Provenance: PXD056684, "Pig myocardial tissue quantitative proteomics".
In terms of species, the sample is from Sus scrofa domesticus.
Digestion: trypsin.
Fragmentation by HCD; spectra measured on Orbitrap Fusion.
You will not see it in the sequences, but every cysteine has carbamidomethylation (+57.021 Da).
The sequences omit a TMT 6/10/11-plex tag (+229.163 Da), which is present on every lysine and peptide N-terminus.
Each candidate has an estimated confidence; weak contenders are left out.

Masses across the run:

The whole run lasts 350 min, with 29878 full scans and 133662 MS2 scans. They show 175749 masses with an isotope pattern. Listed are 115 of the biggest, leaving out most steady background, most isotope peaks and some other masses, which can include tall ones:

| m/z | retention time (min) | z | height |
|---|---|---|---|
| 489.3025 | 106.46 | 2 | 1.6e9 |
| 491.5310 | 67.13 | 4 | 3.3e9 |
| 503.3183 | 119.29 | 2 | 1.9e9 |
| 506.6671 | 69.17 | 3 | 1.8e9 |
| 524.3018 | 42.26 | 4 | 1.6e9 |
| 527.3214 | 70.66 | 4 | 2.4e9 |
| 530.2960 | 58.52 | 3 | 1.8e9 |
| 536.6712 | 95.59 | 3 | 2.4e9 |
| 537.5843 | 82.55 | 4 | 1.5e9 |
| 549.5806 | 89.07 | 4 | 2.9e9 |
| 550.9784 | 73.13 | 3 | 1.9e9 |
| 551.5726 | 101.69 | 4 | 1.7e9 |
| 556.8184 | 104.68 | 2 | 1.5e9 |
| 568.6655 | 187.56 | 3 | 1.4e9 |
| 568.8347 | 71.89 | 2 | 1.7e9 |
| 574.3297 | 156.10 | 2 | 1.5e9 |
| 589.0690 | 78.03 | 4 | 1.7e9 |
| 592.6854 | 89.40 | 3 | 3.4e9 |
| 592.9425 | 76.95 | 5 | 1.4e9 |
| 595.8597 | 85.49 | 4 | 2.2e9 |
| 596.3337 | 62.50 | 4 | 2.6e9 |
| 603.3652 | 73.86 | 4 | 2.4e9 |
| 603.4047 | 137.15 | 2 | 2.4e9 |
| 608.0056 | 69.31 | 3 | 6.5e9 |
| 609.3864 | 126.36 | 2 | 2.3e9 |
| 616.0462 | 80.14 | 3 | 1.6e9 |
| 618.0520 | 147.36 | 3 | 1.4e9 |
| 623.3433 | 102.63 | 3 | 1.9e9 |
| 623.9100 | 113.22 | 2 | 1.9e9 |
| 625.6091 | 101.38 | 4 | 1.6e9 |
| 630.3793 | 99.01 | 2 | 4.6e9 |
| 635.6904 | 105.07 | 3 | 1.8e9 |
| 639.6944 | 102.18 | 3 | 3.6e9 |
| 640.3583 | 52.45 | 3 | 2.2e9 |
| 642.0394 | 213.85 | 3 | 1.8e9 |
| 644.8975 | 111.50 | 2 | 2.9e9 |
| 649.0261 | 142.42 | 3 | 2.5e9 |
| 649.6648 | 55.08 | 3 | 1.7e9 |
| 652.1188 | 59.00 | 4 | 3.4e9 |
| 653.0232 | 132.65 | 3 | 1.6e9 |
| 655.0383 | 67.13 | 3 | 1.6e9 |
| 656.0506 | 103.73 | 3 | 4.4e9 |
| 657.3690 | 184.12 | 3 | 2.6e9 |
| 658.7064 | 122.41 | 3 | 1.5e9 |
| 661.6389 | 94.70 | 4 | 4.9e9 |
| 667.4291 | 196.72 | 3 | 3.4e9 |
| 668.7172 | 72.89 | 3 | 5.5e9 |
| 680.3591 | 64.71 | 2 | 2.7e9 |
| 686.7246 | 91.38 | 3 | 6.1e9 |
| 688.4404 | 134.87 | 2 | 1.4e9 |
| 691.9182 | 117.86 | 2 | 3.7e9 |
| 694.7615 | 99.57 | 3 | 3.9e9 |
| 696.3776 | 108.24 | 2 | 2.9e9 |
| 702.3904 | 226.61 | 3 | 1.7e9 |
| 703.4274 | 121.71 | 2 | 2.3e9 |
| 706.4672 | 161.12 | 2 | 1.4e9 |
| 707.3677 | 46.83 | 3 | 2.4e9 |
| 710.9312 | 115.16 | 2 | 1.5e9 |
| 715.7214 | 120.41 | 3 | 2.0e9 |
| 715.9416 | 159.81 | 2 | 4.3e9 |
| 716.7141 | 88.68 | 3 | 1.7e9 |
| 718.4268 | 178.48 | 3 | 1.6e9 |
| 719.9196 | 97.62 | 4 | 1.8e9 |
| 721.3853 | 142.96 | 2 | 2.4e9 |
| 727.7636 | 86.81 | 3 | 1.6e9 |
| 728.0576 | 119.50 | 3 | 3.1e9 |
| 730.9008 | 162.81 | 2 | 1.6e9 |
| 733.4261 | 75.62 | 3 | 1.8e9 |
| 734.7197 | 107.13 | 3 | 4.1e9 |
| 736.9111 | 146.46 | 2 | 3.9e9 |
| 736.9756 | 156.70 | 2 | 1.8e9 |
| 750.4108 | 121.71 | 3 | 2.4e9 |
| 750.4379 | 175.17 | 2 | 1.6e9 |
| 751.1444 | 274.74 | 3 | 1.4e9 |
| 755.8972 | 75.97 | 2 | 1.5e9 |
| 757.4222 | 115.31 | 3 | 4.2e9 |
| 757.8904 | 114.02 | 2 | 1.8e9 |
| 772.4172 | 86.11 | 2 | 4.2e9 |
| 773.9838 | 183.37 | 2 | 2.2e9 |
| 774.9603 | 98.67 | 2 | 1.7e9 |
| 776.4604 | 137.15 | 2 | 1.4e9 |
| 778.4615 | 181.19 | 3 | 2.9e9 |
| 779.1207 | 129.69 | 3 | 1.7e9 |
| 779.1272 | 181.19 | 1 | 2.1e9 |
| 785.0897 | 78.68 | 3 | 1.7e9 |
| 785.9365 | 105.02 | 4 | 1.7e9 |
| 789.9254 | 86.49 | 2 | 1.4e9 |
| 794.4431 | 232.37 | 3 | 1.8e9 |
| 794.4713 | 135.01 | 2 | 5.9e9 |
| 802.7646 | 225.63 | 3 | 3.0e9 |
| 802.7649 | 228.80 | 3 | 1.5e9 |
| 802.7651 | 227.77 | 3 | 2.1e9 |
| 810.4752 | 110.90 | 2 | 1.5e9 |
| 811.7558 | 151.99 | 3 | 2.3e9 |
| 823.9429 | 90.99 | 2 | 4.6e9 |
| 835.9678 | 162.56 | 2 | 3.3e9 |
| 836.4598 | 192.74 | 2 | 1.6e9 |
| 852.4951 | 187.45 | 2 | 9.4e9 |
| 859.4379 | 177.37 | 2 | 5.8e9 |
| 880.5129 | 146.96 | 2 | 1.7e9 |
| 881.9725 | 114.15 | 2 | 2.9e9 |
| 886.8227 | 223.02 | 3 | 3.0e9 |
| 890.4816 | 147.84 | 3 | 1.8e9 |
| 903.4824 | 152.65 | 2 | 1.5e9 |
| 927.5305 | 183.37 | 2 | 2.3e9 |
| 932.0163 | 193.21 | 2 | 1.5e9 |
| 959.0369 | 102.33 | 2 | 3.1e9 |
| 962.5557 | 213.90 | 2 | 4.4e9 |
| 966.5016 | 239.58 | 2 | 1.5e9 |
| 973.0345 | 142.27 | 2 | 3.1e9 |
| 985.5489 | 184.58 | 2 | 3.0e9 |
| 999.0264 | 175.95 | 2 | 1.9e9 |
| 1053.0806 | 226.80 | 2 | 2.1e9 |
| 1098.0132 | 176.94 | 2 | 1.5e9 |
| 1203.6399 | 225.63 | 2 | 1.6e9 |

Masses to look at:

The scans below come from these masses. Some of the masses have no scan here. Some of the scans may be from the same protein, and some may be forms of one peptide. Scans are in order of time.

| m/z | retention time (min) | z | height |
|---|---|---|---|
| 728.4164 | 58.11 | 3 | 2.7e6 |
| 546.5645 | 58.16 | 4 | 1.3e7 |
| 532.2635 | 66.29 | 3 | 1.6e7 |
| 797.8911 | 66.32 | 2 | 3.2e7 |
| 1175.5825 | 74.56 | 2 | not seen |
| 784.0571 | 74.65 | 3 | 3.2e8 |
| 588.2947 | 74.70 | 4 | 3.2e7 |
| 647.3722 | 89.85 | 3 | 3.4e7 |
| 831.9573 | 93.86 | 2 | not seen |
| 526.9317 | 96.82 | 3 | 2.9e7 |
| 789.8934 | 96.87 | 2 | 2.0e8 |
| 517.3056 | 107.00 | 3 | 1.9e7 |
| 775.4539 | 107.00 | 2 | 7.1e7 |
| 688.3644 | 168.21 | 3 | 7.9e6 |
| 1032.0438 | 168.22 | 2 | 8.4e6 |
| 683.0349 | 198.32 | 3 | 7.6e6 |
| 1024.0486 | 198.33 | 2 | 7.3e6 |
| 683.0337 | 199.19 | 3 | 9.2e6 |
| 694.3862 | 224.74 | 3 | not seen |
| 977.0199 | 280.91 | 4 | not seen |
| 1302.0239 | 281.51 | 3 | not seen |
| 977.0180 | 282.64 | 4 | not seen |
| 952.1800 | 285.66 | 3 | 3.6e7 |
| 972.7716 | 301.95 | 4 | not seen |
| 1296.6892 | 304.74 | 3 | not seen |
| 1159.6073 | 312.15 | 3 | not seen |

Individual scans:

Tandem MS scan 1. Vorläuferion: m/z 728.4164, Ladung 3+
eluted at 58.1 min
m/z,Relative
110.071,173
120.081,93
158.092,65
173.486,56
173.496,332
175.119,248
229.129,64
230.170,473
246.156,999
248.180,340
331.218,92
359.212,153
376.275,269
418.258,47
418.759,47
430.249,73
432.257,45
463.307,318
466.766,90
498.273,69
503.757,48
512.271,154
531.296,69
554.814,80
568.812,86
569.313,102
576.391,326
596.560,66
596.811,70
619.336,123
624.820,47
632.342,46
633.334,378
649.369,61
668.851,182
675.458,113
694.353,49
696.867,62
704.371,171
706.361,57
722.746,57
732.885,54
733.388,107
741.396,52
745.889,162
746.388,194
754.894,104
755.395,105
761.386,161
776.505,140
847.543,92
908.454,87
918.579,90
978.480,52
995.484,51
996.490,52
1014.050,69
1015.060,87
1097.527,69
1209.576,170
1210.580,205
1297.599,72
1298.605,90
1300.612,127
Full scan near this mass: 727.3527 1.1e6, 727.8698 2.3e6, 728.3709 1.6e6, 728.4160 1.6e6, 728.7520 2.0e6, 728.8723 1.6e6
Call: SRPVGHCLEAATVLSK
Chance of being right: 0.99
Alternative assignments: n/a
Explained peaks:
- imm. H, 110.071
- cleaved tag, 230.170
- y(1), 376.275
- b(6)++, 432.257
- y(2), 463.307
- b(7)-NH3++, 503.757
- b(7)++, 512.271
- b(8)++, 568.812
- b(8)++ iso1, 569.313
- y(3), 576.391
- b(9)-NH3++, 624.820
- b(9)++, 633.334
- b(10)++, 668.851
- y(4), 675.458
- b(11)++, 704.371
- parent-NH3+++, 722.746
- b(12)-H2O++, 745.889
- b(12)-NH3++, 746.388
- b(12)++, 754.894
- b(12)++ iso1, 755.395
- y(5), 776.505
- y(6), 847.543
- y(7), 918.579

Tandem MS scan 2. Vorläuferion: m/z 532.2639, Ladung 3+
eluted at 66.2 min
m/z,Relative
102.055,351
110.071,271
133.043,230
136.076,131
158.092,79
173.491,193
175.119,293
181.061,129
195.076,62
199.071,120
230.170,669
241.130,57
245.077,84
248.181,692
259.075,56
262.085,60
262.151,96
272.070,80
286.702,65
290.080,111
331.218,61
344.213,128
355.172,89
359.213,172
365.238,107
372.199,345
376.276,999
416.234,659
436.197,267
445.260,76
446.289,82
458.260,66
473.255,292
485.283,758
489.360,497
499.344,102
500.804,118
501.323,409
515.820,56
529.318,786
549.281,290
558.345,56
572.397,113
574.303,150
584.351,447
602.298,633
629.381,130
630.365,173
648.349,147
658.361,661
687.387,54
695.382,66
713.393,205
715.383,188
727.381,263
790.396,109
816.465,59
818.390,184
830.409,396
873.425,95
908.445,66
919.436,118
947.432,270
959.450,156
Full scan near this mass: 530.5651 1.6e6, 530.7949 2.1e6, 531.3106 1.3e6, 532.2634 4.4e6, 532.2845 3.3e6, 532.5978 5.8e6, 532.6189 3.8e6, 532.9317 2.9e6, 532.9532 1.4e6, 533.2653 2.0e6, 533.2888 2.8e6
Call: EGIECEVINM(ox)R
Chance of being right: 0.99
Alternative assignments: n/a
Explained peaks:
- imm. E, 102.055
- imm. C(cam), 133.043
- y(1)-NH3, 158.092
- y(1), 175.119
- cleaved tag, 230.170
- a(1), 331.218
- b(1), 359.213
- y(3)-CH4SO, 372.199
- b(2), 416.234
- y(3), 436.197
- y(4)-CH4SO, 485.283
- a(3), 501.323
- b(3), 529.318
- y(4), 549.281
- y(5)-CH4SO, 584.351
- a(4), 630.365
- y(5), 648.349
- b(4), 658.361
- y(6)-CH4SO, 713.393
- a(5), 790.396
- b(5), 818.390
- y(7)-CH4SO, 873.425
- a(6), 919.436
- b(6), 947.432
Likely co-fragmented peptide: NEEIDEM(ox)IK/3 at m/z 532.28, with y(1) 376.276, b(2) 473.255, y(2) 489.360, b(3) 602.298, b(4) 715.383, b(5) 830.409, b(6) 959.450

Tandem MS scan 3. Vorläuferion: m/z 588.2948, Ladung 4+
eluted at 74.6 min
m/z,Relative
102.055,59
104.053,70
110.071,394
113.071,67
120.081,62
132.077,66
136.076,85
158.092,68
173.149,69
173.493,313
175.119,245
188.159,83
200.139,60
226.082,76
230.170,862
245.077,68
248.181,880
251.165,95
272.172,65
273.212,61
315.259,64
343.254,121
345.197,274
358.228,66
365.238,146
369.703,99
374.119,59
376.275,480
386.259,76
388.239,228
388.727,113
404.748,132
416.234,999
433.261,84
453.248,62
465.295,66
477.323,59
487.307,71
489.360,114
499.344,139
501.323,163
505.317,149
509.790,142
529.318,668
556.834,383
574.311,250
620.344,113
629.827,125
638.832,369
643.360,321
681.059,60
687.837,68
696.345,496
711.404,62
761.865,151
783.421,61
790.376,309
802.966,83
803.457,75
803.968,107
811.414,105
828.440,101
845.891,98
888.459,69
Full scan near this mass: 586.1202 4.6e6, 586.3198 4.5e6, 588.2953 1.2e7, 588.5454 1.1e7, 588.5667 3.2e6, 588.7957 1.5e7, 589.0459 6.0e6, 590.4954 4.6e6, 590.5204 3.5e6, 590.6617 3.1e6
Call: DAINQGMDEELERDEK
Chance of being right: 0.99
Alternative assignments: n/a
Explained peaks:
- imm. E, 102.055
- imm. M, 104.053
- cleaved tag, 230.170
- internal-DE, 245.077
- b(1), 345.197
- internal-DEE, 374.119
- y(1), 376.275
- a(2), 388.239
- y(4)++, 388.727
- b(2), 416.234
- y(5)++, 453.248
- y(2)-H2O, 487.307
- a(3), 501.323
- y(2), 505.317
- y(6)++, 509.790
- b(3), 529.318
- y(7)++, 574.311
- y(3), 620.344
- y(8)-H2O++, 629.827
- y(8)++, 638.832
- b(4), 643.360
- y(9)-NH3++, 687.837
- y(9)++, 696.345
- y(10)++, 761.865
- y(11)++, 790.376
- b(6)-NH3, 811.414
- b(6), 828.440
- y(12)-NH3++, 845.891
- y(5)-NH3, 888.459

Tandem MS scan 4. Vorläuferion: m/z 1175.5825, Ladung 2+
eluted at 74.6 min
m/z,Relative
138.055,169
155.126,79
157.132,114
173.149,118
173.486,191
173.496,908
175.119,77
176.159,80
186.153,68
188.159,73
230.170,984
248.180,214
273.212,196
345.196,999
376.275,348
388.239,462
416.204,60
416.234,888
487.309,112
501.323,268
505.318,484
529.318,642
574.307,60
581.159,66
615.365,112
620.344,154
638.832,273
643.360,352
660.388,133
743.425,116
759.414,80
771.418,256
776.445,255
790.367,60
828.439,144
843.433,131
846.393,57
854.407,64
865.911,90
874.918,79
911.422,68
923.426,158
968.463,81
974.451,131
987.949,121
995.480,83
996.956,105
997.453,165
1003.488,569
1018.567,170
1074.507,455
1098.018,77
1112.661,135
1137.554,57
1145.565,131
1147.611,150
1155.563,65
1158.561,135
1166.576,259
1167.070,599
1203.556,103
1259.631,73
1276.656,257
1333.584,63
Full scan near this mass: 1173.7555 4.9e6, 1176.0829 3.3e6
Same neutral mass as scan 3, in a different charge state and at about the same time. Shared peaks include that scan's b(2), b(3), b(4), b(6), y(1), y(2), y(3) and y(8)++.
Call: DAINQGMDEELERDEK
Chance of being right: 0.99
Alternative assignments: n/a
Explained peaks:
- cleaved tag, 230.170
- b(1), 345.196
- y(1), 376.275
- a(2), 388.239
- b(2), 416.234
- y(2)-H2O, 487.309
- a(3), 501.323
- y(2), 505.318
- b(3), 529.318
- a(4), 615.365
- y(3), 620.344
- y(8)++, 638.832
- b(4), 643.360
- a(5), 743.425
- y(4)-NH3, 759.414
- b(5), 771.418
- y(4), 776.445
- b(6), 828.439
- y(12)++, 854.407
- b(13)++, 865.911
- y(13)++, 911.422
- b(14)++, 923.426
- b(15)++, 987.949
- y(15)++, 1003.488
- y(6), 1018.567
- b(8), 1074.507
- y(7), 1147.611
- parent-H2O++, 1166.576
- parent-NH3++, 1167.070
- b(9), 1203.556
- y(8)-NH3, 1259.631
- y(8), 1276.656

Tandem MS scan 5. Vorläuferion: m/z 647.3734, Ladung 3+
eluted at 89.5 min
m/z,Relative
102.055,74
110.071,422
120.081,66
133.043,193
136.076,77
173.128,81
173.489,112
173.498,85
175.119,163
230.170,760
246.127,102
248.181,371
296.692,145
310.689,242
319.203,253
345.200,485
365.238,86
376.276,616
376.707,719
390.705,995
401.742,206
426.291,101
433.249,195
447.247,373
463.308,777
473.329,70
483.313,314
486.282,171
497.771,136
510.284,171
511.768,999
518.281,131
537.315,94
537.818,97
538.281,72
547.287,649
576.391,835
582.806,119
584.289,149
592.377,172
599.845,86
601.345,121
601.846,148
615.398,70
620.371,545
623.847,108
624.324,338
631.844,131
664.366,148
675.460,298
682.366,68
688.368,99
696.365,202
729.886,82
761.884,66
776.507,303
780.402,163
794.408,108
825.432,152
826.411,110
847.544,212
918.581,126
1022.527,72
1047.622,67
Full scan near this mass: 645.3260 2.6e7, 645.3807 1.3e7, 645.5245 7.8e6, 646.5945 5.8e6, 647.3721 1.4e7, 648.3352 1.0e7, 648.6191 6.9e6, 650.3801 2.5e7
Relative to scan 1, the neutral mass is about 243.13 Da lighter. Shared peaks include that scan's y(1), y(2), y(3), y(4), y(5), y(6) and y(7). Moved by the same mass, divided by the ion's charge: scan 1's b(6)++ to 310.689 (b(4)++ here), b(7)++ to 390.705 (b(5)++ here), b(8)++ to 447.247 (b(6)++ here), b(9)++ to 511.768 (b(7)++ here), b(10)++ to 547.287 (b(8)++ here).
Call: PVGHCLEAATVLSK
Chance of being right: 0.99
Alternative assignments: n/a
Explained peaks:
- imm. E, 102.055
- imm. H, 110.071
- imm. C(cam), 133.043
- cleaved tag, 230.170
- b(4)++, 310.689
- y(1), 376.276
- b(5)++, 390.705
- b(2), 426.291
- b(6)++, 447.247
- y(2), 463.308
- b(3), 483.313
- b(7)++, 511.768
- b(8)-H2O++, 538.281
- b(8)++, 547.287
- y(3), 576.391
- b(9)++, 582.806
- a(4), 592.377
- b(4), 620.371
- b(10)-H2O++, 624.324
- y(4), 675.460
- y(5), 776.507
- b(5), 780.402
- y(6), 847.544
- y(7), 918.581
- b(7), 1022.527
- y(8), 1047.622

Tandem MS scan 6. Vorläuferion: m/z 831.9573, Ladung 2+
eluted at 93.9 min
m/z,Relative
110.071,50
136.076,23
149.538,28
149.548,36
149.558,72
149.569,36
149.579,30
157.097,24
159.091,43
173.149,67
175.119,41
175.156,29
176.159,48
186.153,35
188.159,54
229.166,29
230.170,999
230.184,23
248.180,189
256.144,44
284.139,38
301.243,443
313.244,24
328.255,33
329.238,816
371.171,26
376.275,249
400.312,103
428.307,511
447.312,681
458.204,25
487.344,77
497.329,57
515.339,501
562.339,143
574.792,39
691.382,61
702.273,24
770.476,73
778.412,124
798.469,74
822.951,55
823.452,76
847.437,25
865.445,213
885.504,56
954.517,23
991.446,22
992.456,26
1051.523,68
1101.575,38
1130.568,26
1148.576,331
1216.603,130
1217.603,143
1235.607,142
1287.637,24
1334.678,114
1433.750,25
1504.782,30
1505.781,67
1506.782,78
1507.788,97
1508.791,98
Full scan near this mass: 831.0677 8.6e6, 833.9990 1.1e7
Call: VVSPWSSEDAK
Chance of being right: 0.99
Alternative assignments: n/a
Explained peaks:
- imm. W, 159.091
- cleaved tag, 230.170
- internal-PW-CO, 256.144
- internal-PW, 284.139
- a(1), 301.243
- b(1), 329.238
- internal-SPW, 371.171
- y(1), 376.275
- a(2), 400.312
- b(2), 428.307
- y(2), 447.312
- internal-SPWS, 458.204
- a(3), 487.344
- b(3)-H2O, 497.329
- b(3), 515.339
- y(3), 562.339
- y(8)++, 574.792
- y(4), 691.382
- internal-PWSSED, 702.273
- a(5), 770.476
- y(5), 778.412
- b(5), 798.469
- parent-H2O++, 822.951
- parent-NH3++, 823.452
- y(6)-H2O, 847.437
- y(6), 865.445
- b(6), 885.504
- b(7)-H2O, 954.517
- y(7), 1051.523
- b(8), 1101.575
- y(8)-H2O, 1130.568
- y(8), 1148.576
- b(9), 1216.603
- y(9)-H2O, 1217.603
- y(9), 1235.607
- b(10), 1287.637
- y(10), 1334.678

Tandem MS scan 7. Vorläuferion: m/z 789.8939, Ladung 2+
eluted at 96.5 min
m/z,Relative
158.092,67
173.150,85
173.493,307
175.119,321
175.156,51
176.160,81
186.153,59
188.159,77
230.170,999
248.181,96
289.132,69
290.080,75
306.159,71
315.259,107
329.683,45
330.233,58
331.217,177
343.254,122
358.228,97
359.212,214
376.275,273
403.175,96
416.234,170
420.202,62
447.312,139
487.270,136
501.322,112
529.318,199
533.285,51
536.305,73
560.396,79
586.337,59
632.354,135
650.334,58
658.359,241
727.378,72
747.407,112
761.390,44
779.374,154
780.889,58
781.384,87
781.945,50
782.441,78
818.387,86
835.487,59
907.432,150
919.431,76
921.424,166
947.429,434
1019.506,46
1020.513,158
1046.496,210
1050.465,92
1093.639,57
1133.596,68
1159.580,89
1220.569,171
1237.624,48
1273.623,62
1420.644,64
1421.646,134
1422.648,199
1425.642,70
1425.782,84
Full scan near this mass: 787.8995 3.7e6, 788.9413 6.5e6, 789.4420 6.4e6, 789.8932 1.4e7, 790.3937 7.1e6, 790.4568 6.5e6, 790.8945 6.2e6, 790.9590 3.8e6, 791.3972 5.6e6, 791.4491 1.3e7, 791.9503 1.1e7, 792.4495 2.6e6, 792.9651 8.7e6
Relative to scan 2, the neutral mass is about 16.00 Da lighter. Shared peaks include scan 2's b(1), b(2), b(3), b(4), b(5), b(6) and y(1). Moved by the same mass: scan 2's y(3) to 420.202, y(4) to 533.285, y(5) to 632.354.
Call: EGIECEVINMR
Chance of being right: 0.99
Alternative assignments: n/a
Explained peaks:
- y(1)-NH3, 158.092
- y(1), 175.119
- cleaved tag, 230.170
- y(2)-NH3, 289.132
- internal-EC, 290.080
- y(2), 306.159
- a(1), 331.217
- b(1), 359.212
- y(3)-NH3, 403.175
- b(2), 416.234
- y(3), 420.202
- a(3), 501.322
- b(3), 529.318
- y(4), 533.285
- y(5), 632.354
- b(4), 658.359
- y(6), 761.390
- parent-H2O++, 780.889
- parent-NH3++, 781.384
- b(5), 818.387
- a(6), 919.431
- y(7), 921.424
- b(6), 947.429
- b(7), 1046.496
- y(8), 1050.465
- b(8), 1159.580
- y(10), 1220.569
- b(9), 1273.623

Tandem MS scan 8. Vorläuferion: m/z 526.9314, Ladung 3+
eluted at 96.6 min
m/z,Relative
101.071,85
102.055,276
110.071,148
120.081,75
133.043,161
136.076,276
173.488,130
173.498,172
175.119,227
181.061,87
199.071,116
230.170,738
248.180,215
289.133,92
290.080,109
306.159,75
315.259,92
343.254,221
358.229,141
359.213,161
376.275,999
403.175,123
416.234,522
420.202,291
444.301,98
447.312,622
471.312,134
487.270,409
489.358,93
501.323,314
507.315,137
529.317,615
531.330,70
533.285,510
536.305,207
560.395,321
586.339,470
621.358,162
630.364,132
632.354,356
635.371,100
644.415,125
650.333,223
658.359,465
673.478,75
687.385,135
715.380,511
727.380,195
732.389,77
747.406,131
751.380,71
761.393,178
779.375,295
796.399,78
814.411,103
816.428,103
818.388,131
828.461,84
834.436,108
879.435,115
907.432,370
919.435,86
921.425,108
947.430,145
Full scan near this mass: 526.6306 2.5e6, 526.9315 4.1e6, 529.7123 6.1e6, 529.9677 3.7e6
Same neutral mass as scan 7, in a different charge state and at about the same time. Shared peaks include that scan's b(6), y(1), y(2), y(3), y(4), y(5), y(6) and y(7).
Call: EGIECEVINMR
Chance of being right: 0.99
Alternative assignments: n/a
Explained peaks:
- imm. E, 102.055
- imm. C(cam), 133.043
- y(1), 175.119
- cleaved tag, 230.170
- y(2)-NH3, 289.133
- y(2), 306.159
- b(1), 359.213
- y(3)-NH3, 403.175
- b(2), 416.234
- y(3), 420.202
- a(3), 501.323
- b(3), 529.317
- y(4), 533.285
- a(4), 630.364
- y(5), 632.354
- b(4), 658.359
- y(6), 761.393
- b(5), 818.388
- a(6), 919.435
- y(7), 921.425
- b(6), 947.430
Likely co-fragmented peptide: QEYEQLIAK/3 at m/z 527.31, with y(1) 376.275, y(2) 447.312, b(2) 487.270, y(3) 560.395, b(3) 650.333, y(4) 673.478, b(4) 779.375, b(5) 907.432

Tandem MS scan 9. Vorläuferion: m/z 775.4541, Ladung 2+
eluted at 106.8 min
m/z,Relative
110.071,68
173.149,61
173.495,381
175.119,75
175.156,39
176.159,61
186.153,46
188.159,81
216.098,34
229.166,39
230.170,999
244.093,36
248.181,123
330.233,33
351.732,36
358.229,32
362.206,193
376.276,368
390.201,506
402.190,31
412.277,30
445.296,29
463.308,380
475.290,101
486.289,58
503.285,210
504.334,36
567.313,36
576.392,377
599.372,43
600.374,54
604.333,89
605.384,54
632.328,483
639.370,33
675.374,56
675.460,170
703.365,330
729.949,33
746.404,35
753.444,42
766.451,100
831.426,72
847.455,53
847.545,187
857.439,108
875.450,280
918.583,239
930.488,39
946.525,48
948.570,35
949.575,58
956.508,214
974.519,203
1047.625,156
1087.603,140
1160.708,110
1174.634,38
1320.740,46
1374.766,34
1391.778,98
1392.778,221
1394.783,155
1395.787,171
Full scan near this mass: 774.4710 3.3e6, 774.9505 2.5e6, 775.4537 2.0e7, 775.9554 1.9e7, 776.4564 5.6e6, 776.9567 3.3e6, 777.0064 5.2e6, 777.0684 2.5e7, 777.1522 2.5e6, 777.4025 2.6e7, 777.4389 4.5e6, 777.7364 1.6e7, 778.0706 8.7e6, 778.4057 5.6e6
Relative to scan 5, the neutral mass is about 390.20 Da lighter. The peaks in common include that scan's y(1), y(2), y(3), y(4), y(6), y(7) and y(8). Shifted by that mass: that scan's b(5) to 390.201 (b(1) here), b(7) to 632.328 (b(3) here).
Call: CLEAATVLSK
Chance of being right: 0.99
Alternative assignments: n/a
Explained peaks:
- cleaved tag, 230.170
- a(1), 362.206
- y(1), 376.276
- b(1), 390.201
- y(2)-H2O, 445.296
- y(2), 463.308
- a(2), 475.290
- b(2), 503.285
- y(3), 576.392
- a(3), 604.333
- b(3), 632.328
- a(4), 675.374
- y(4), 675.460
- b(4), 703.365
- parent-H2O++, 766.451
- a(6), 847.455
- y(6), 847.545
- b(6)-H2O, 857.439
- b(6), 875.450
- y(7), 918.583
- a(7), 946.525
- b(7)-H2O, 956.508
- b(7), 974.519
- y(8), 1047.625
- b(8), 1087.603
- y(9), 1160.708
- b(9), 1174.634

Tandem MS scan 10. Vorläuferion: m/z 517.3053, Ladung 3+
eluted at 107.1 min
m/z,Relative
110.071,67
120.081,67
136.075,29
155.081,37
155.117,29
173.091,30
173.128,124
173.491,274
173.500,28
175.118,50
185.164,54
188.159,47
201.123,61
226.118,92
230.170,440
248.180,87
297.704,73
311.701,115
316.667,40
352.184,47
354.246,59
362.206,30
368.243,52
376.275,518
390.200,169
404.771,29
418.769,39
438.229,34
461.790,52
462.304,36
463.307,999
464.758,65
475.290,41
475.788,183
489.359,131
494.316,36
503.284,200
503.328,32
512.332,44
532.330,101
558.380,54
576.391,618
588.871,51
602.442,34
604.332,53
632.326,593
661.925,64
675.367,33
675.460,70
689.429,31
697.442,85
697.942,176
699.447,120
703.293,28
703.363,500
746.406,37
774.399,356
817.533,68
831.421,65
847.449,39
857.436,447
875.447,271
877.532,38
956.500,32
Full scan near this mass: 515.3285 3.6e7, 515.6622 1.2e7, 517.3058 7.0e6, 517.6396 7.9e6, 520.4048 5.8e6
The same neutral mass as scan 9, in a different charge state and at about the same time. Recurring here: scan 9's b(2), b(3), b(4), b(6), y(1), y(2), y(3) and y(4).
Call: CLEAATVLSK
Chance of being right: 0.99
Alternative assignments: n/a
Explained peaks:
- internal-AT-H2O, 155.081
- internal-AT, 173.091
- internal-TV-CO, 173.128
- internal-TV, 201.123
- cleaved tag, 230.170
- a(1), 362.206
- y(1), 376.275
- b(1), 390.200
- y(2), 463.307
- a(2), 475.290
- b(2), 503.284
- y(3)-H2O, 558.380
- y(3), 576.391
- a(3), 604.332
- b(3), 632.326
- a(4), 675.367
- y(4), 675.460
- b(4), 703.363
- a(5), 746.406
- b(5), 774.399
- a(6), 847.449
- b(6)-H2O, 857.436
- b(6), 875.447
- b(7)-H2O, 956.500

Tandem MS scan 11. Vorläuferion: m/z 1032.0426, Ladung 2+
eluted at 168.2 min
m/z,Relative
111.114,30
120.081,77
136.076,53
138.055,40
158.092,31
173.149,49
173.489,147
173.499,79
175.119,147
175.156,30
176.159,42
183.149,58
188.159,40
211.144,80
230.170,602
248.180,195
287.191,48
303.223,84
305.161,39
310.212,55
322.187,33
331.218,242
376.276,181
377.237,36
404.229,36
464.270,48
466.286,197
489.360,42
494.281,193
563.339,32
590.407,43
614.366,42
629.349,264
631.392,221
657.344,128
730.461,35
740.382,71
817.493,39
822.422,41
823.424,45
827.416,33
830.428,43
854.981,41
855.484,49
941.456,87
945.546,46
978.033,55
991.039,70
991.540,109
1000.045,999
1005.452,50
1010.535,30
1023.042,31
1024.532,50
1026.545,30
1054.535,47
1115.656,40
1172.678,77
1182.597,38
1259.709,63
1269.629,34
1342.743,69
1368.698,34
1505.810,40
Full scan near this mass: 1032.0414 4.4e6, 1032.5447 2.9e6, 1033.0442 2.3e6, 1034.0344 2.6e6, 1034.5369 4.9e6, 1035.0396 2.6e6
Call: TYYM(ox)SGGLQSVPIVFR
Chance of being right: 0.99
Alternative assignments: n/a
Explained peaks:
- imm. F, 120.081
- imm. Y, 136.076
- y(1)-NH3, 158.092
- y(1), 175.119
- cleaved tag, 230.170
- a(1), 303.223
- y(2)-NH3, 305.161
- internal-VPI, 310.212
- y(2), 322.187
- b(1), 331.218
- y(3)-NH3, 404.229
- y(8)-H2O++, 464.270
- a(2), 466.286
- b(2), 494.281
- y(5)-NH3, 614.366
- a(3), 629.349
- y(5), 631.392
- b(3), 657.344
- y(6), 730.461
- b(4)-CH4SO, 740.382
- y(7), 817.493
- b(5)-CH4SO, 827.416
- b(7)-CH4SO, 941.456
- y(8), 945.546
- parent-CH4SO++, 1000.045
- b(7), 1005.452
- parent-H2O++, 1023.042
- b(8)-CH4SO, 1054.535
- y(10), 1115.656
- y(11), 1172.678
- b(9)-CH4SO, 1182.597
- y(12), 1259.709
- b(10)-CH4SO, 1269.629
- y(13)-CH4SO, 1342.743
- b(11)-CH4SO, 1368.698
- y(14)-CH4SO, 1505.810

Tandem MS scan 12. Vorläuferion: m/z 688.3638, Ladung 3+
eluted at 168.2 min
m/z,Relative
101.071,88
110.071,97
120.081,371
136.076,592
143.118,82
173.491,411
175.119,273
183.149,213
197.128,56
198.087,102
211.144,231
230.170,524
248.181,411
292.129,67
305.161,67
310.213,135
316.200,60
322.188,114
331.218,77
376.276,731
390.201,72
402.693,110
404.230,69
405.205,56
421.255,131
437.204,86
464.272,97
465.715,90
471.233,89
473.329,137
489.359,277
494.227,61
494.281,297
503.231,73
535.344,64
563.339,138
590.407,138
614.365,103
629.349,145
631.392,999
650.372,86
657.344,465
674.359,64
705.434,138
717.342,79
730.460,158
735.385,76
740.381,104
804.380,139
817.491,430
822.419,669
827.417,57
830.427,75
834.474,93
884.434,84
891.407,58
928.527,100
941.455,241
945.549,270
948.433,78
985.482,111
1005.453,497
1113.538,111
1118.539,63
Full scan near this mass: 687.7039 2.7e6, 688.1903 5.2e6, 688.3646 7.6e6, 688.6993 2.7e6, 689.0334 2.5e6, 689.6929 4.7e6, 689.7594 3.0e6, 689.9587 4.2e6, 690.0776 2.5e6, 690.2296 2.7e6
The same neutral mass as scan 11, at another charge and at about the same time. The peaks in common include that scan's b(3), b(7), y(1), y(2), y(5), y(6), y(7) and y(8).
Call: TYYM(ox)SGGLQSVPIVFR
Chance of being right: 0.99
Alternative assignments: n/a
Explained peaks:
- imm. Q, 101.071
- imm. F, 120.081
- imm. Y, 136.076
- y(1), 175.119
- internal-PI-CO, 183.149
- internal-VP, 197.128
- internal-PI, 211.144
- cleaved tag, 230.170
- y(2)-NH3, 305.161
- internal-VPI, 310.213
- y(5)++, 316.200
- y(2), 322.188
- b(1), 331.218
- y(3)-NH3, 404.230
- y(3), 421.255
- y(8)-H2O++, 464.272
- b(2), 494.281
- y(5)-NH3, 614.365
- a(3), 629.349
- y(5), 631.392
- b(3), 657.344
- y(6), 730.460
- b(4)-CH4SO, 740.381
- b(4), 804.380
- y(7), 817.491
- b(5)-CH4SO, 827.417
- b(6)-CH4SO, 884.434
- b(5), 891.407
- y(8)-NH3, 928.527
- b(7)-CH4SO, 941.455
- y(8), 945.549
- b(6), 948.433
- b(7), 1005.453
- b(8), 1118.539
Likely co-fragmented peptide: FSVSGDYQLEDTLK/3 at m/z 687.37, with y(1) 376.276, y(2) 489.359, b(3) 563.339, y(3) 590.407, b(4) 650.372, y(4) 705.434, b(6) 822.419, y(5) 834.474, b(7) 985.482, b(8) 1113.538

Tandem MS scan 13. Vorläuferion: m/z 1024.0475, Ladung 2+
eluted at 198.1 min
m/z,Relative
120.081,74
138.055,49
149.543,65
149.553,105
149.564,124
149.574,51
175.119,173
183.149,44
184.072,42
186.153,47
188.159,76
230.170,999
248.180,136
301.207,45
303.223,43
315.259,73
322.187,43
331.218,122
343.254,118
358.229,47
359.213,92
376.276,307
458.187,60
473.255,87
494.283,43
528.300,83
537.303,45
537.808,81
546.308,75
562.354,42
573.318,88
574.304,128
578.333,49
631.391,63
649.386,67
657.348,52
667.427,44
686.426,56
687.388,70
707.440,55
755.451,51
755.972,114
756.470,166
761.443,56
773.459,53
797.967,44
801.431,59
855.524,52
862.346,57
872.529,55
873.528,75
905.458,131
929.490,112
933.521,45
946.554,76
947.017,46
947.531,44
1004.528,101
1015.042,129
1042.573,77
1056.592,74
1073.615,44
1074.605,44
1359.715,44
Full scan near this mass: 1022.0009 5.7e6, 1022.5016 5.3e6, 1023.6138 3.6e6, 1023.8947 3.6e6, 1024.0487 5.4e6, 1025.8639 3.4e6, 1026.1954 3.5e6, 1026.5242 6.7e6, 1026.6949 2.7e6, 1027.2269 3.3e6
Relative to scan 12, the neutral mass is about 15.99 Da lighter. Shared peaks include scan 12's b(1), b(2), b(3), y(1), y(2) and y(5).
Call: TYYMSGGLQSVPIVFR
Chance of being right: 0.90
Alternative assignments: n/a
Explained peaks:
- imm. F, 120.081
- y(1), 175.119
- cleaved tag, 230.170
- a(1), 303.223
- y(2), 322.187
- b(1), 331.218
- b(2), 494.283
- y(11)-NH3++, 578.333
- y(5), 631.391
- b(3), 657.348
- parent-H2O++, 1015.042
Likely co-fragmented peptide: ENTLNQLVGAAFGAAGQR/2 at m/z 1023.55, with b(2) 473.255, b(3) 574.304, b(4) 687.388, b(5) 801.431, y(10) 905.458, b(6) 929.490, y(11) 1004.528, b(7) 1042.573, y(14) 1359.715

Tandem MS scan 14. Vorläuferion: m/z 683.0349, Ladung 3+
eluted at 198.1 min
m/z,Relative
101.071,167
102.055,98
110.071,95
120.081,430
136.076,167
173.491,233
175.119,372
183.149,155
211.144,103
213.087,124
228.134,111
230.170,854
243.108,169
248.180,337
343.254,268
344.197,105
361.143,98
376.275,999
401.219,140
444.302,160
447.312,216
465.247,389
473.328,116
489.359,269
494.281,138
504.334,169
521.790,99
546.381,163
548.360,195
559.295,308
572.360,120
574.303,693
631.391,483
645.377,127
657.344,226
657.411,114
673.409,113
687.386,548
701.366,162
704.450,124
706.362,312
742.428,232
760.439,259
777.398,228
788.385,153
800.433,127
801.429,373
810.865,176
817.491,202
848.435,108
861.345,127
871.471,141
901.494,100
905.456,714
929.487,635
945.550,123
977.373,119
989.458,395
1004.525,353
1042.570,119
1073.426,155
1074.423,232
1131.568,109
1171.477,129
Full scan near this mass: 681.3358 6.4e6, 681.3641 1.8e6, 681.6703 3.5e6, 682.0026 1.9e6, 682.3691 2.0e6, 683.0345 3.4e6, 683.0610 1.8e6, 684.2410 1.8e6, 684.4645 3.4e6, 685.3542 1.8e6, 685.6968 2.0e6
Same neutral mass as scan 13, in a different charge state and at about the same time. The peaks in common include that scan's b(2), b(3), y(1) and y(5).
Call: TYYMSGGLQSVPIVFR
Chance of being right: 0.95
Alternative assignments: n/a
Explained peaks:
- imm. Q, 101.071
- imm. F, 120.081
- imm. Y, 136.076
- y(1), 175.119
- cleaved tag, 230.170
- b(2), 494.281
- y(5), 631.391
- b(3), 657.344
- b(4), 788.385
- y(7), 817.491
- y(8), 945.550
- b(7), 989.458
Likely co-fragmented peptide: ENTLNQLVGAAFGAAGQR/3 at m/z 682.70, with y(6) 559.295, b(3) 574.303, b(4) 687.386, y(7) 706.362, y(8) 777.398, b(5) 801.429, y(9) 848.435, y(10) 905.456, b(6) 929.487, y(11) 1004.525, b(7) 1042.570

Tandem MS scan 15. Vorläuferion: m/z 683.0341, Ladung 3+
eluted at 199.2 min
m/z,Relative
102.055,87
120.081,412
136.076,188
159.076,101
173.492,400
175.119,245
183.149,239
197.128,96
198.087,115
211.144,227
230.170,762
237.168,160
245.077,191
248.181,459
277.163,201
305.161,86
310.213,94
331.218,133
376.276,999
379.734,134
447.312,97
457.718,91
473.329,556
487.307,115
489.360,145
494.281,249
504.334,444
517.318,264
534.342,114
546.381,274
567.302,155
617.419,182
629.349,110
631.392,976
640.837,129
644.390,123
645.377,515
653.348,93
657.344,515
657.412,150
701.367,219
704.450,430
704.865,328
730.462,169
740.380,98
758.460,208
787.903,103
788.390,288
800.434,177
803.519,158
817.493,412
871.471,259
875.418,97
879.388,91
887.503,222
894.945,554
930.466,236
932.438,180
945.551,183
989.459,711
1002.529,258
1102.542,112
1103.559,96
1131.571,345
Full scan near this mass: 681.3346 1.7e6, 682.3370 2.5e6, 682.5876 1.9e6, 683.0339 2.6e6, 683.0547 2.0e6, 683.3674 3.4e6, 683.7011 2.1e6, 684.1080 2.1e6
Same neutral mass as scan 13, at another charge. Recurring here: that scan's b(1), b(2), b(3), y(1) and y(5).
Call: TYYMSGGLQSVPIVFR
Chance of being right: 0.99
Alternative assignments: n/a
Explained peaks:
- imm. F, 120.081
- imm. Y, 136.076
- y(1), 175.119
- cleaved tag, 230.170
- y(2)-NH3, 305.161
- internal-VPI, 310.213
- b(1), 331.218
- b(2), 494.281
- y(4)-NH3, 517.318
- y(4), 534.342
- a(3), 629.349
- y(5), 631.392
- b(3), 657.344
- y(6), 730.462
- b(4), 788.390
- y(7), 817.493
- b(5), 875.418
- b(6), 932.438
- y(8), 945.551
- b(7), 989.459
- b(8), 1102.542

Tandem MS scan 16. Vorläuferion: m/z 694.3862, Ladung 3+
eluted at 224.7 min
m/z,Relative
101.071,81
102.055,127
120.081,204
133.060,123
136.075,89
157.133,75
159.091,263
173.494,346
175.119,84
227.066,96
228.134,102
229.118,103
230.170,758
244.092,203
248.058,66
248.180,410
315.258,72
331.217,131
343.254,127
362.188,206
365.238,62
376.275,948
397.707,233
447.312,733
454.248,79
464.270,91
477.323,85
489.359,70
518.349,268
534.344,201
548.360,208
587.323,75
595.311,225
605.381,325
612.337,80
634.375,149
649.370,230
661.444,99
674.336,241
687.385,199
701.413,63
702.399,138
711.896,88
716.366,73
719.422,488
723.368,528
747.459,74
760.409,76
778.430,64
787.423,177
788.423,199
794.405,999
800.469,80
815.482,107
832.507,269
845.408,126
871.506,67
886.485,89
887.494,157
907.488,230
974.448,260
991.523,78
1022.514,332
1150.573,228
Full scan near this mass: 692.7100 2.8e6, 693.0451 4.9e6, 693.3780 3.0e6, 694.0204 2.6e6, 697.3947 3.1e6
Call: FSMQAIDQVINSAAK
Chance of being right: 0.99
Alternative assignments: n/a
Explained peaks:
- imm. Q, 101.071
- imm. F, 120.081
- internal-QV, 228.134
- internal-ID, 229.118
- cleaved tag, 230.170
- internal-DQ, 244.092
- y(1), 376.275
- y(2), 447.312
- b(2), 464.270
- y(3), 518.349
- b(3), 595.311
- y(4), 605.381
- y(5)-H2O, 701.413
- y(5)-NH3, 702.399
- y(5), 719.422
- b(4), 723.368
- b(5), 794.405
- y(6)-NH3, 815.482
- y(6), 832.507
- b(6), 907.488
- b(7), 1022.514
- b(8), 1150.573

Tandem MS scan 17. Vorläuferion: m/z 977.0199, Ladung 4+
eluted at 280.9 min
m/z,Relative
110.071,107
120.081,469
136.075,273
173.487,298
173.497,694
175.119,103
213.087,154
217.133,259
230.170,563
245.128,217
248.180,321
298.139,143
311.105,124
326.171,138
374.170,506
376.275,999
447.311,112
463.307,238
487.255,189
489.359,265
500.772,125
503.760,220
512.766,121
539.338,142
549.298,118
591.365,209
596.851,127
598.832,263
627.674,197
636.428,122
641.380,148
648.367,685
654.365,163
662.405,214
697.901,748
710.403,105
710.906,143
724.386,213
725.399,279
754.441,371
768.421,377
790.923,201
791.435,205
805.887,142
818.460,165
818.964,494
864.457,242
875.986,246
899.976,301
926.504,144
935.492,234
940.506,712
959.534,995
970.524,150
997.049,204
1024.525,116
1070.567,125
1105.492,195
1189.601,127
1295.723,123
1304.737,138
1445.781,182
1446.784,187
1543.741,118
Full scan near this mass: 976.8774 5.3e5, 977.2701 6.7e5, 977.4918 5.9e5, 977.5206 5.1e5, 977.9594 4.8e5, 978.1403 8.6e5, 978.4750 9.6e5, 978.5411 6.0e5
Call: SAIRDNNPVVVLENELM(ox)YGVPFELPAEAQSK as its M+1 isotope
Chance of being right: 0.99
Alternative assignments: n/a
Explained peaks:
- imm. F, 120.081
- imm. Y, 136.075
- internal-PF-CO, 217.133
- cleaved tag, 230.170
- internal-PF, 245.128
- internal-PAE, 298.139
- internal-M(ox)Y, 311.105
- internal-PFE, 374.170
- y(1), 376.275
- y(2), 463.307
- internal-PFEL, 487.255
- b(7)++, 500.772
- b(8)++, 549.298
- y(3), 591.365
- b(9)++, 598.832
- b(10)++, 648.367
- y(4), 662.405
- b(11)++, 697.901
- b(12)++, 754.441
- b(13)++, 818.964
- b(14)++, 875.986
- b(15)++, 940.506
- y(7), 959.534
- b(16)++, 997.049
- b(17)++, 1070.567
- b(10), 1295.723
- y(11), 1445.781
- y(11) iso1, 1446.784

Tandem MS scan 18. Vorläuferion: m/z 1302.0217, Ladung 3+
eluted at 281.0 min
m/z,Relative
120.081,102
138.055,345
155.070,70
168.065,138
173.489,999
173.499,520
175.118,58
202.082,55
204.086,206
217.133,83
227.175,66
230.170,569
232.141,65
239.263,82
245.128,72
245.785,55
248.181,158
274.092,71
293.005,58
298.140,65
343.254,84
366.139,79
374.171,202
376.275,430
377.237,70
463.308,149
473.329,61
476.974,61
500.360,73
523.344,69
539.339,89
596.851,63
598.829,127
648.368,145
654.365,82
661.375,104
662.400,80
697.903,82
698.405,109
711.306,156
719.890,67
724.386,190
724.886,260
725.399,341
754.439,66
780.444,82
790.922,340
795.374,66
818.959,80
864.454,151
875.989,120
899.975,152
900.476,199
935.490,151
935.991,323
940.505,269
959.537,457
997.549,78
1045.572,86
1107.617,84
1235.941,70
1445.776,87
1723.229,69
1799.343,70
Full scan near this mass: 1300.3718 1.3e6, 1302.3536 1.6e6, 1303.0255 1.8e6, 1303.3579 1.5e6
Call: SAIRDNNPVVVLENELM(ox)YGVPFELPAEAQSK
Chance of being right: 0.90
Alternative assignments: n/a
Explained peaks:
- imm. F, 120.081
- cleaved tag, 230.170
- internal-PAE, 298.140
- internal-PFE, 374.171
- y(1), 376.275
- y(2), 463.308
- a(3), 473.329
- b(9)++, 598.829
- b(10)++, 648.368
- y(4), 662.400
- b(11)++, 697.903
- b(11)++ iso1, 698.405
- b(12)++, 754.439
- b(13)++, 818.959
- b(14)++, 875.989
- b(15)++, 940.505
- y(7), 959.537
- y(11), 1445.776

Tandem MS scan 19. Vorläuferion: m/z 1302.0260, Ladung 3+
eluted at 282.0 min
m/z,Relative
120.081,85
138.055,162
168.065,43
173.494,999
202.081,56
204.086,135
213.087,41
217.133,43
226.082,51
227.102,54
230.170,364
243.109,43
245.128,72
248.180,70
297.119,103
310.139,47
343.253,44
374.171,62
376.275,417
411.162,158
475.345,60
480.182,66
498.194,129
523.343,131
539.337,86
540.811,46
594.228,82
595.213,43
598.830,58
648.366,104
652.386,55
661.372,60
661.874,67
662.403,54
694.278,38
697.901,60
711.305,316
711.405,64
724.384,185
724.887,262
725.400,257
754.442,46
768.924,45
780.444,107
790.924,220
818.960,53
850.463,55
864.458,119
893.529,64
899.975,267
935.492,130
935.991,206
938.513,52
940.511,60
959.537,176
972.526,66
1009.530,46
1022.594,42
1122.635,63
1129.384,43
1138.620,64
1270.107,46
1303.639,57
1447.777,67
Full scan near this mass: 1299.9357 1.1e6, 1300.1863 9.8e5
The same precursor as scan 18. The peaks in common include that scan's b(10)++, b(11)++, b(12)++, b(13)++, b(15)++, y(1), y(4) and y(7).
Call: SAIRDNNPVVVLENELM(ox)YGVPFELPAEAQSK
Chance of being right: 0.90
Alternative assignments: n/a
Explained peaks:
- imm. F, 120.081
- cleaved tag, 230.170
- y(1), 376.275
- b(9)++, 598.830
- b(10)++, 648.366
- y(4), 662.403
- b(11)++, 697.901
- b(12)++, 754.442
- b(13)++, 818.960
- b(15)++, 940.511
- y(7), 959.537

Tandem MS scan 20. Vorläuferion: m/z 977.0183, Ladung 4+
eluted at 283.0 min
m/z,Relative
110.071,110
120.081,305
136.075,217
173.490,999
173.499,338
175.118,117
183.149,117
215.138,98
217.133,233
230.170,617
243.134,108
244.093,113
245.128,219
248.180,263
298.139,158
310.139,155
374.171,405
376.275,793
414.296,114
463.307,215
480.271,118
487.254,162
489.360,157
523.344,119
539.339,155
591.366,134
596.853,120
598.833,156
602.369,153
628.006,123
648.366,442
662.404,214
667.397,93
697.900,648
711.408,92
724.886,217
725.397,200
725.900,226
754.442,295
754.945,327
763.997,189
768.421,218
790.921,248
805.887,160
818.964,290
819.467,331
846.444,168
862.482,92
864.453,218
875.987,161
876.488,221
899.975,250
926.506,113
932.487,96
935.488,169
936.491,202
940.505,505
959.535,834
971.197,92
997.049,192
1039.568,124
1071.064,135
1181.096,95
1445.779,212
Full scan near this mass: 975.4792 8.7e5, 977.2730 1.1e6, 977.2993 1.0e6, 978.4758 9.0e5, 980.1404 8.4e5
Call: SAIRDNNPVVVLENELM(ox)YGVPFELPAEAQSK as its M+1 isotope
Chance of being right: 0.95
Alternative assignments: n/a
Explained peaks:
- imm. F, 120.081
- imm. Y, 136.075
- cleaved tag, 230.170
- internal-PAE, 298.139
- internal-PFE, 374.171
- y(1), 376.275
- y(2), 463.307
- y(7)++, 480.271
- internal-PFEL, 487.254
- y(3), 591.366
- b(9)++, 598.833
- b(10)++, 648.366
- y(4), 662.404
- b(11)++, 697.900
- b(12)++, 754.442
- b(12)++ iso1, 754.945
- b(13)++, 818.964
- b(13)++ iso1, 819.467
- y(6), 862.482
- b(14)++, 875.987
- b(14)++ iso1, 876.488
- b(15)++, 940.505
- y(7), 959.535
- b(16)++, 997.049
- y(11), 1445.779

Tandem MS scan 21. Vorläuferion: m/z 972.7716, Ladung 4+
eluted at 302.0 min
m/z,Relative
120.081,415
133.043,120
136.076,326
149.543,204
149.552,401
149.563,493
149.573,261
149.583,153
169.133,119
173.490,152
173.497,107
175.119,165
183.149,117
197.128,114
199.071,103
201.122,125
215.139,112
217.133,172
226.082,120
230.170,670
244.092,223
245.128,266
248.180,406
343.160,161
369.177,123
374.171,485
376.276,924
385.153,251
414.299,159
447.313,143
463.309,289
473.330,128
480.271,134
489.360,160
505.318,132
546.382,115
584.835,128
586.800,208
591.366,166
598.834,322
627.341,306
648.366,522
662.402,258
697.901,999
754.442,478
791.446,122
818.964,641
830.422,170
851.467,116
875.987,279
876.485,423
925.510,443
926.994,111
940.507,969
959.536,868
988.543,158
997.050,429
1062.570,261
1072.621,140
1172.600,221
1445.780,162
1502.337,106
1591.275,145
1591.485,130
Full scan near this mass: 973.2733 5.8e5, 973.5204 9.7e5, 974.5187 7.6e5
Against scan 18, the neutral mass is about 15.99 Da lighter. Recurring here: that scan's b(13)++, b(14)++, b(15)++, y(1), y(2), y(4), y(7) and y(11).
Call: SAIRDNNPVVVLENELMYGVPFELPAEAQSK
Chance of being right: 0.99
Alternative assignments: n/a
Explained peaks:
- imm. F, 120.081
- imm. Y, 136.076
- internal-PV-CO, 169.133
- internal-PV, 197.128
- internal-PF-CO, 217.133
- internal-EN-H2O, 226.082
- cleaved tag, 230.170
- internal-EN, 244.092
- internal-PF, 245.128
- internal-PAEA, 369.177
- internal-ELM, 374.171
- y(1), 376.276
- y(2), 463.309
- a(3), 473.330
- y(7)++, 480.271
- y(3), 591.366
- b(9)++, 598.834
- b(10)++, 648.366
- y(4), 662.402
- b(11)++, 697.901
- b(12)++, 754.442
- y(5), 791.446
- b(13)++, 818.964
- b(14)++, 875.987
- b(14)++ iso1, 876.485
- b(15)++, 940.507
- y(7), 959.536
- b(16)-NH3++, 988.543
- b(16)++, 997.050
- b(17)++, 1062.570
- y(8), 1072.621
- y(11), 1445.780

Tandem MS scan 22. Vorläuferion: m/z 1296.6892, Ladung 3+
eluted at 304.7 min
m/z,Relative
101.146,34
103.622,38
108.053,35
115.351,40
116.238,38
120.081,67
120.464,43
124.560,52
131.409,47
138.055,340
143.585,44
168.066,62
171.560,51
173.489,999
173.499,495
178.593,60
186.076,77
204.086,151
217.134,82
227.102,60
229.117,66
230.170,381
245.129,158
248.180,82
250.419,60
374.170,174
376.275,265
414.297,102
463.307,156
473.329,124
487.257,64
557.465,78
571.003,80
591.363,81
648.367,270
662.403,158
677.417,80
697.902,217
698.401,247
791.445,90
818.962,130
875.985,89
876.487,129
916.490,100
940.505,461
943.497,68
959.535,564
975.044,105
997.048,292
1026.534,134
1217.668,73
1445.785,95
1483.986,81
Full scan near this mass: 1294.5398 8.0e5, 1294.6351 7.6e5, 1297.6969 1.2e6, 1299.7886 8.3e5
Same neutral mass as scan 21, at another charge, but 3 min later. Shared peaks include scan 21's b(16)++, y(1), y(2), y(3), y(4), y(5), y(7) and y(11).
Call: SAIRDNNPVVVLENELMYGVPFELPAEAQSK
Chance of being right: 0.90
Alternative assignments: n/a
Explained peaks:
- imm. F, 120.081
- cleaved tag, 230.170
- internal-PFE, 374.170
- y(1), 376.275
- y(2), 463.307
- a(3), 473.329
- internal-PFEL, 487.257
- y(3), 591.363
- b(10)++, 648.367
- y(4), 662.403
- b(11)++, 697.902
- b(11)++ iso1, 698.401
- y(5), 791.445
- b(13)++, 818.962
- b(14)++, 875.985
- b(14)++ iso1, 876.487
- b(15)++, 940.505
- y(7), 959.535
- b(16)++, 997.048
- y(11), 1445.785

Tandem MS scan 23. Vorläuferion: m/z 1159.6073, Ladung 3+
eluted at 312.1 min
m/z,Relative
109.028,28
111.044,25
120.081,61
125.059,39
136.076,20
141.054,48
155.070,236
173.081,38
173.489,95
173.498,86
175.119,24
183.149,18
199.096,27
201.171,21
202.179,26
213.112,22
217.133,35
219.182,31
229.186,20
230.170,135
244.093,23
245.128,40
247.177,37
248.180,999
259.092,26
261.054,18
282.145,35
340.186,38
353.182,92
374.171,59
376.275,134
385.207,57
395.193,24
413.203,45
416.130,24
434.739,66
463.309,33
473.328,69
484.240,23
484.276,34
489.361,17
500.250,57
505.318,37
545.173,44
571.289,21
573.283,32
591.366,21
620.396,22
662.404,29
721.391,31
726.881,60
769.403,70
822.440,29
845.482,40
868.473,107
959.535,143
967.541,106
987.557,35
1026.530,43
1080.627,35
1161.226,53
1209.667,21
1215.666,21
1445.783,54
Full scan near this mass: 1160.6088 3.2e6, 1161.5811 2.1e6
Against scan 18, this peptide measures about 427.24 Da lighter. Shared peaks include scan 18's y(1), y(2), y(4), y(7) and y(11).
Call: DNNPVVVLENELM(ox)YGVPFELPAEAQSK
Chance of being right: 0.90
Alternative assignments: n/a
Explained peaks:
- imm. F, 120.081
- imm. Y, 136.076
- cleaved tag, 230.170
- internal-ELP, 340.186
- internal-PFE, 374.171
- y(1), 376.275
- y(2), 463.309
- b(3), 573.283
- y(3), 591.366
- y(4), 662.404
- b(5), 769.403
- b(6), 868.473
- y(7), 959.535
- b(7), 967.541
- b(8), 1080.627
- b(9), 1209.667
- y(11), 1445.783

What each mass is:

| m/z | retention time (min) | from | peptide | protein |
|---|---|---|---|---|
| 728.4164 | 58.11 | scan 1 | SRPVGHCLEAATVLSK | PDHB |
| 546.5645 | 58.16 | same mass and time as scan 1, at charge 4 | SRPVGHCLEAATVLSK | PDHB |
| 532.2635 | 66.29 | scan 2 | EGIECEVINM(ox)R | PDHB |
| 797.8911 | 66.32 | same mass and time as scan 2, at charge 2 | EGIECEVINM(ox)R | PDHB |
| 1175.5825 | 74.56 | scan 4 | DAINQGMDEELERDEK | PDHB |
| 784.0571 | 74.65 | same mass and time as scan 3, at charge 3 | DAINQGMDEELERDEK | PDHB |
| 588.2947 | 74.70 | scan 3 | DAINQGMDEELERDEK | PDHB |
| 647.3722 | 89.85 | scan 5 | PVGHCLEAATVLSK | PDHB |
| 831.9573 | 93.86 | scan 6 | VVSPWSSEDAK | PDHB |
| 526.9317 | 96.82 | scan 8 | EGIECEVINMR | PDHB |
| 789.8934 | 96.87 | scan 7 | EGIECEVINMR | PDHB |
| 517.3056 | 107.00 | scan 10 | CLEAATVLSK | PDHB |
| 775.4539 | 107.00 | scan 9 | CLEAATVLSK | PDHB |
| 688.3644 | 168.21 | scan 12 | TYYM(ox)SGGLQSVPIVFR | PDHB |
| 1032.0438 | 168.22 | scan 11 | TYYM(ox)SGGLQSVPIVFR | PDHB |
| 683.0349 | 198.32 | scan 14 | TYYMSGGLQSVPIVFR | PDHB |
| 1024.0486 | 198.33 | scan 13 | TYYMSGGLQSVPIVFR | PDHB |
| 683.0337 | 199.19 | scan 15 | TYYMSGGLQSVPIVFR | PDHB |
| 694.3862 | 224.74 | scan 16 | FSMQAIDQVINSAAK | PDHB |
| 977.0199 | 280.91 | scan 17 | SAIRDNNPVVVLENELM(ox)YGVPFELPAEAQSK as its M+1 isotope | PDHB |
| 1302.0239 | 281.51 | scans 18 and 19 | SAIRDNNPVVVLENELM(ox)YGVPFELPAEAQSK | PDHB |
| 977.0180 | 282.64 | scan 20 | SAIRDNNPVVVLENELM(ox)YGVPFELPAEAQSK as its M+1 isotope | PDHB |
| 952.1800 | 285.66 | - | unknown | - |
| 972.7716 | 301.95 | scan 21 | SAIRDNNPVVVLENELMYGVPFELPAEAQSK | PDHB |
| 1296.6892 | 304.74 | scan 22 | SAIRDNNPVVVLENELMYGVPFELPAEAQSK | PDHB |
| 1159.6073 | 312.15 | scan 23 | DNNPVVVLENELM(ox)YGVPFELPAEAQSK | PDHB |

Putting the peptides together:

- Scans 1, 2, 3, 4, 5, 6, 7, 8, 9, 10, 11, 12, 13, 14, 15, 16, 17, 18, 19, 20, 21, 22 and 23: 10 peptides of Pyruvate dehydrogenase E1 component subunit beta (PDHB, A0A4X1VHD7). These scans cover residues 38-53, 117-147, 176-186, 191-221 and 245-271 of its 361 residues.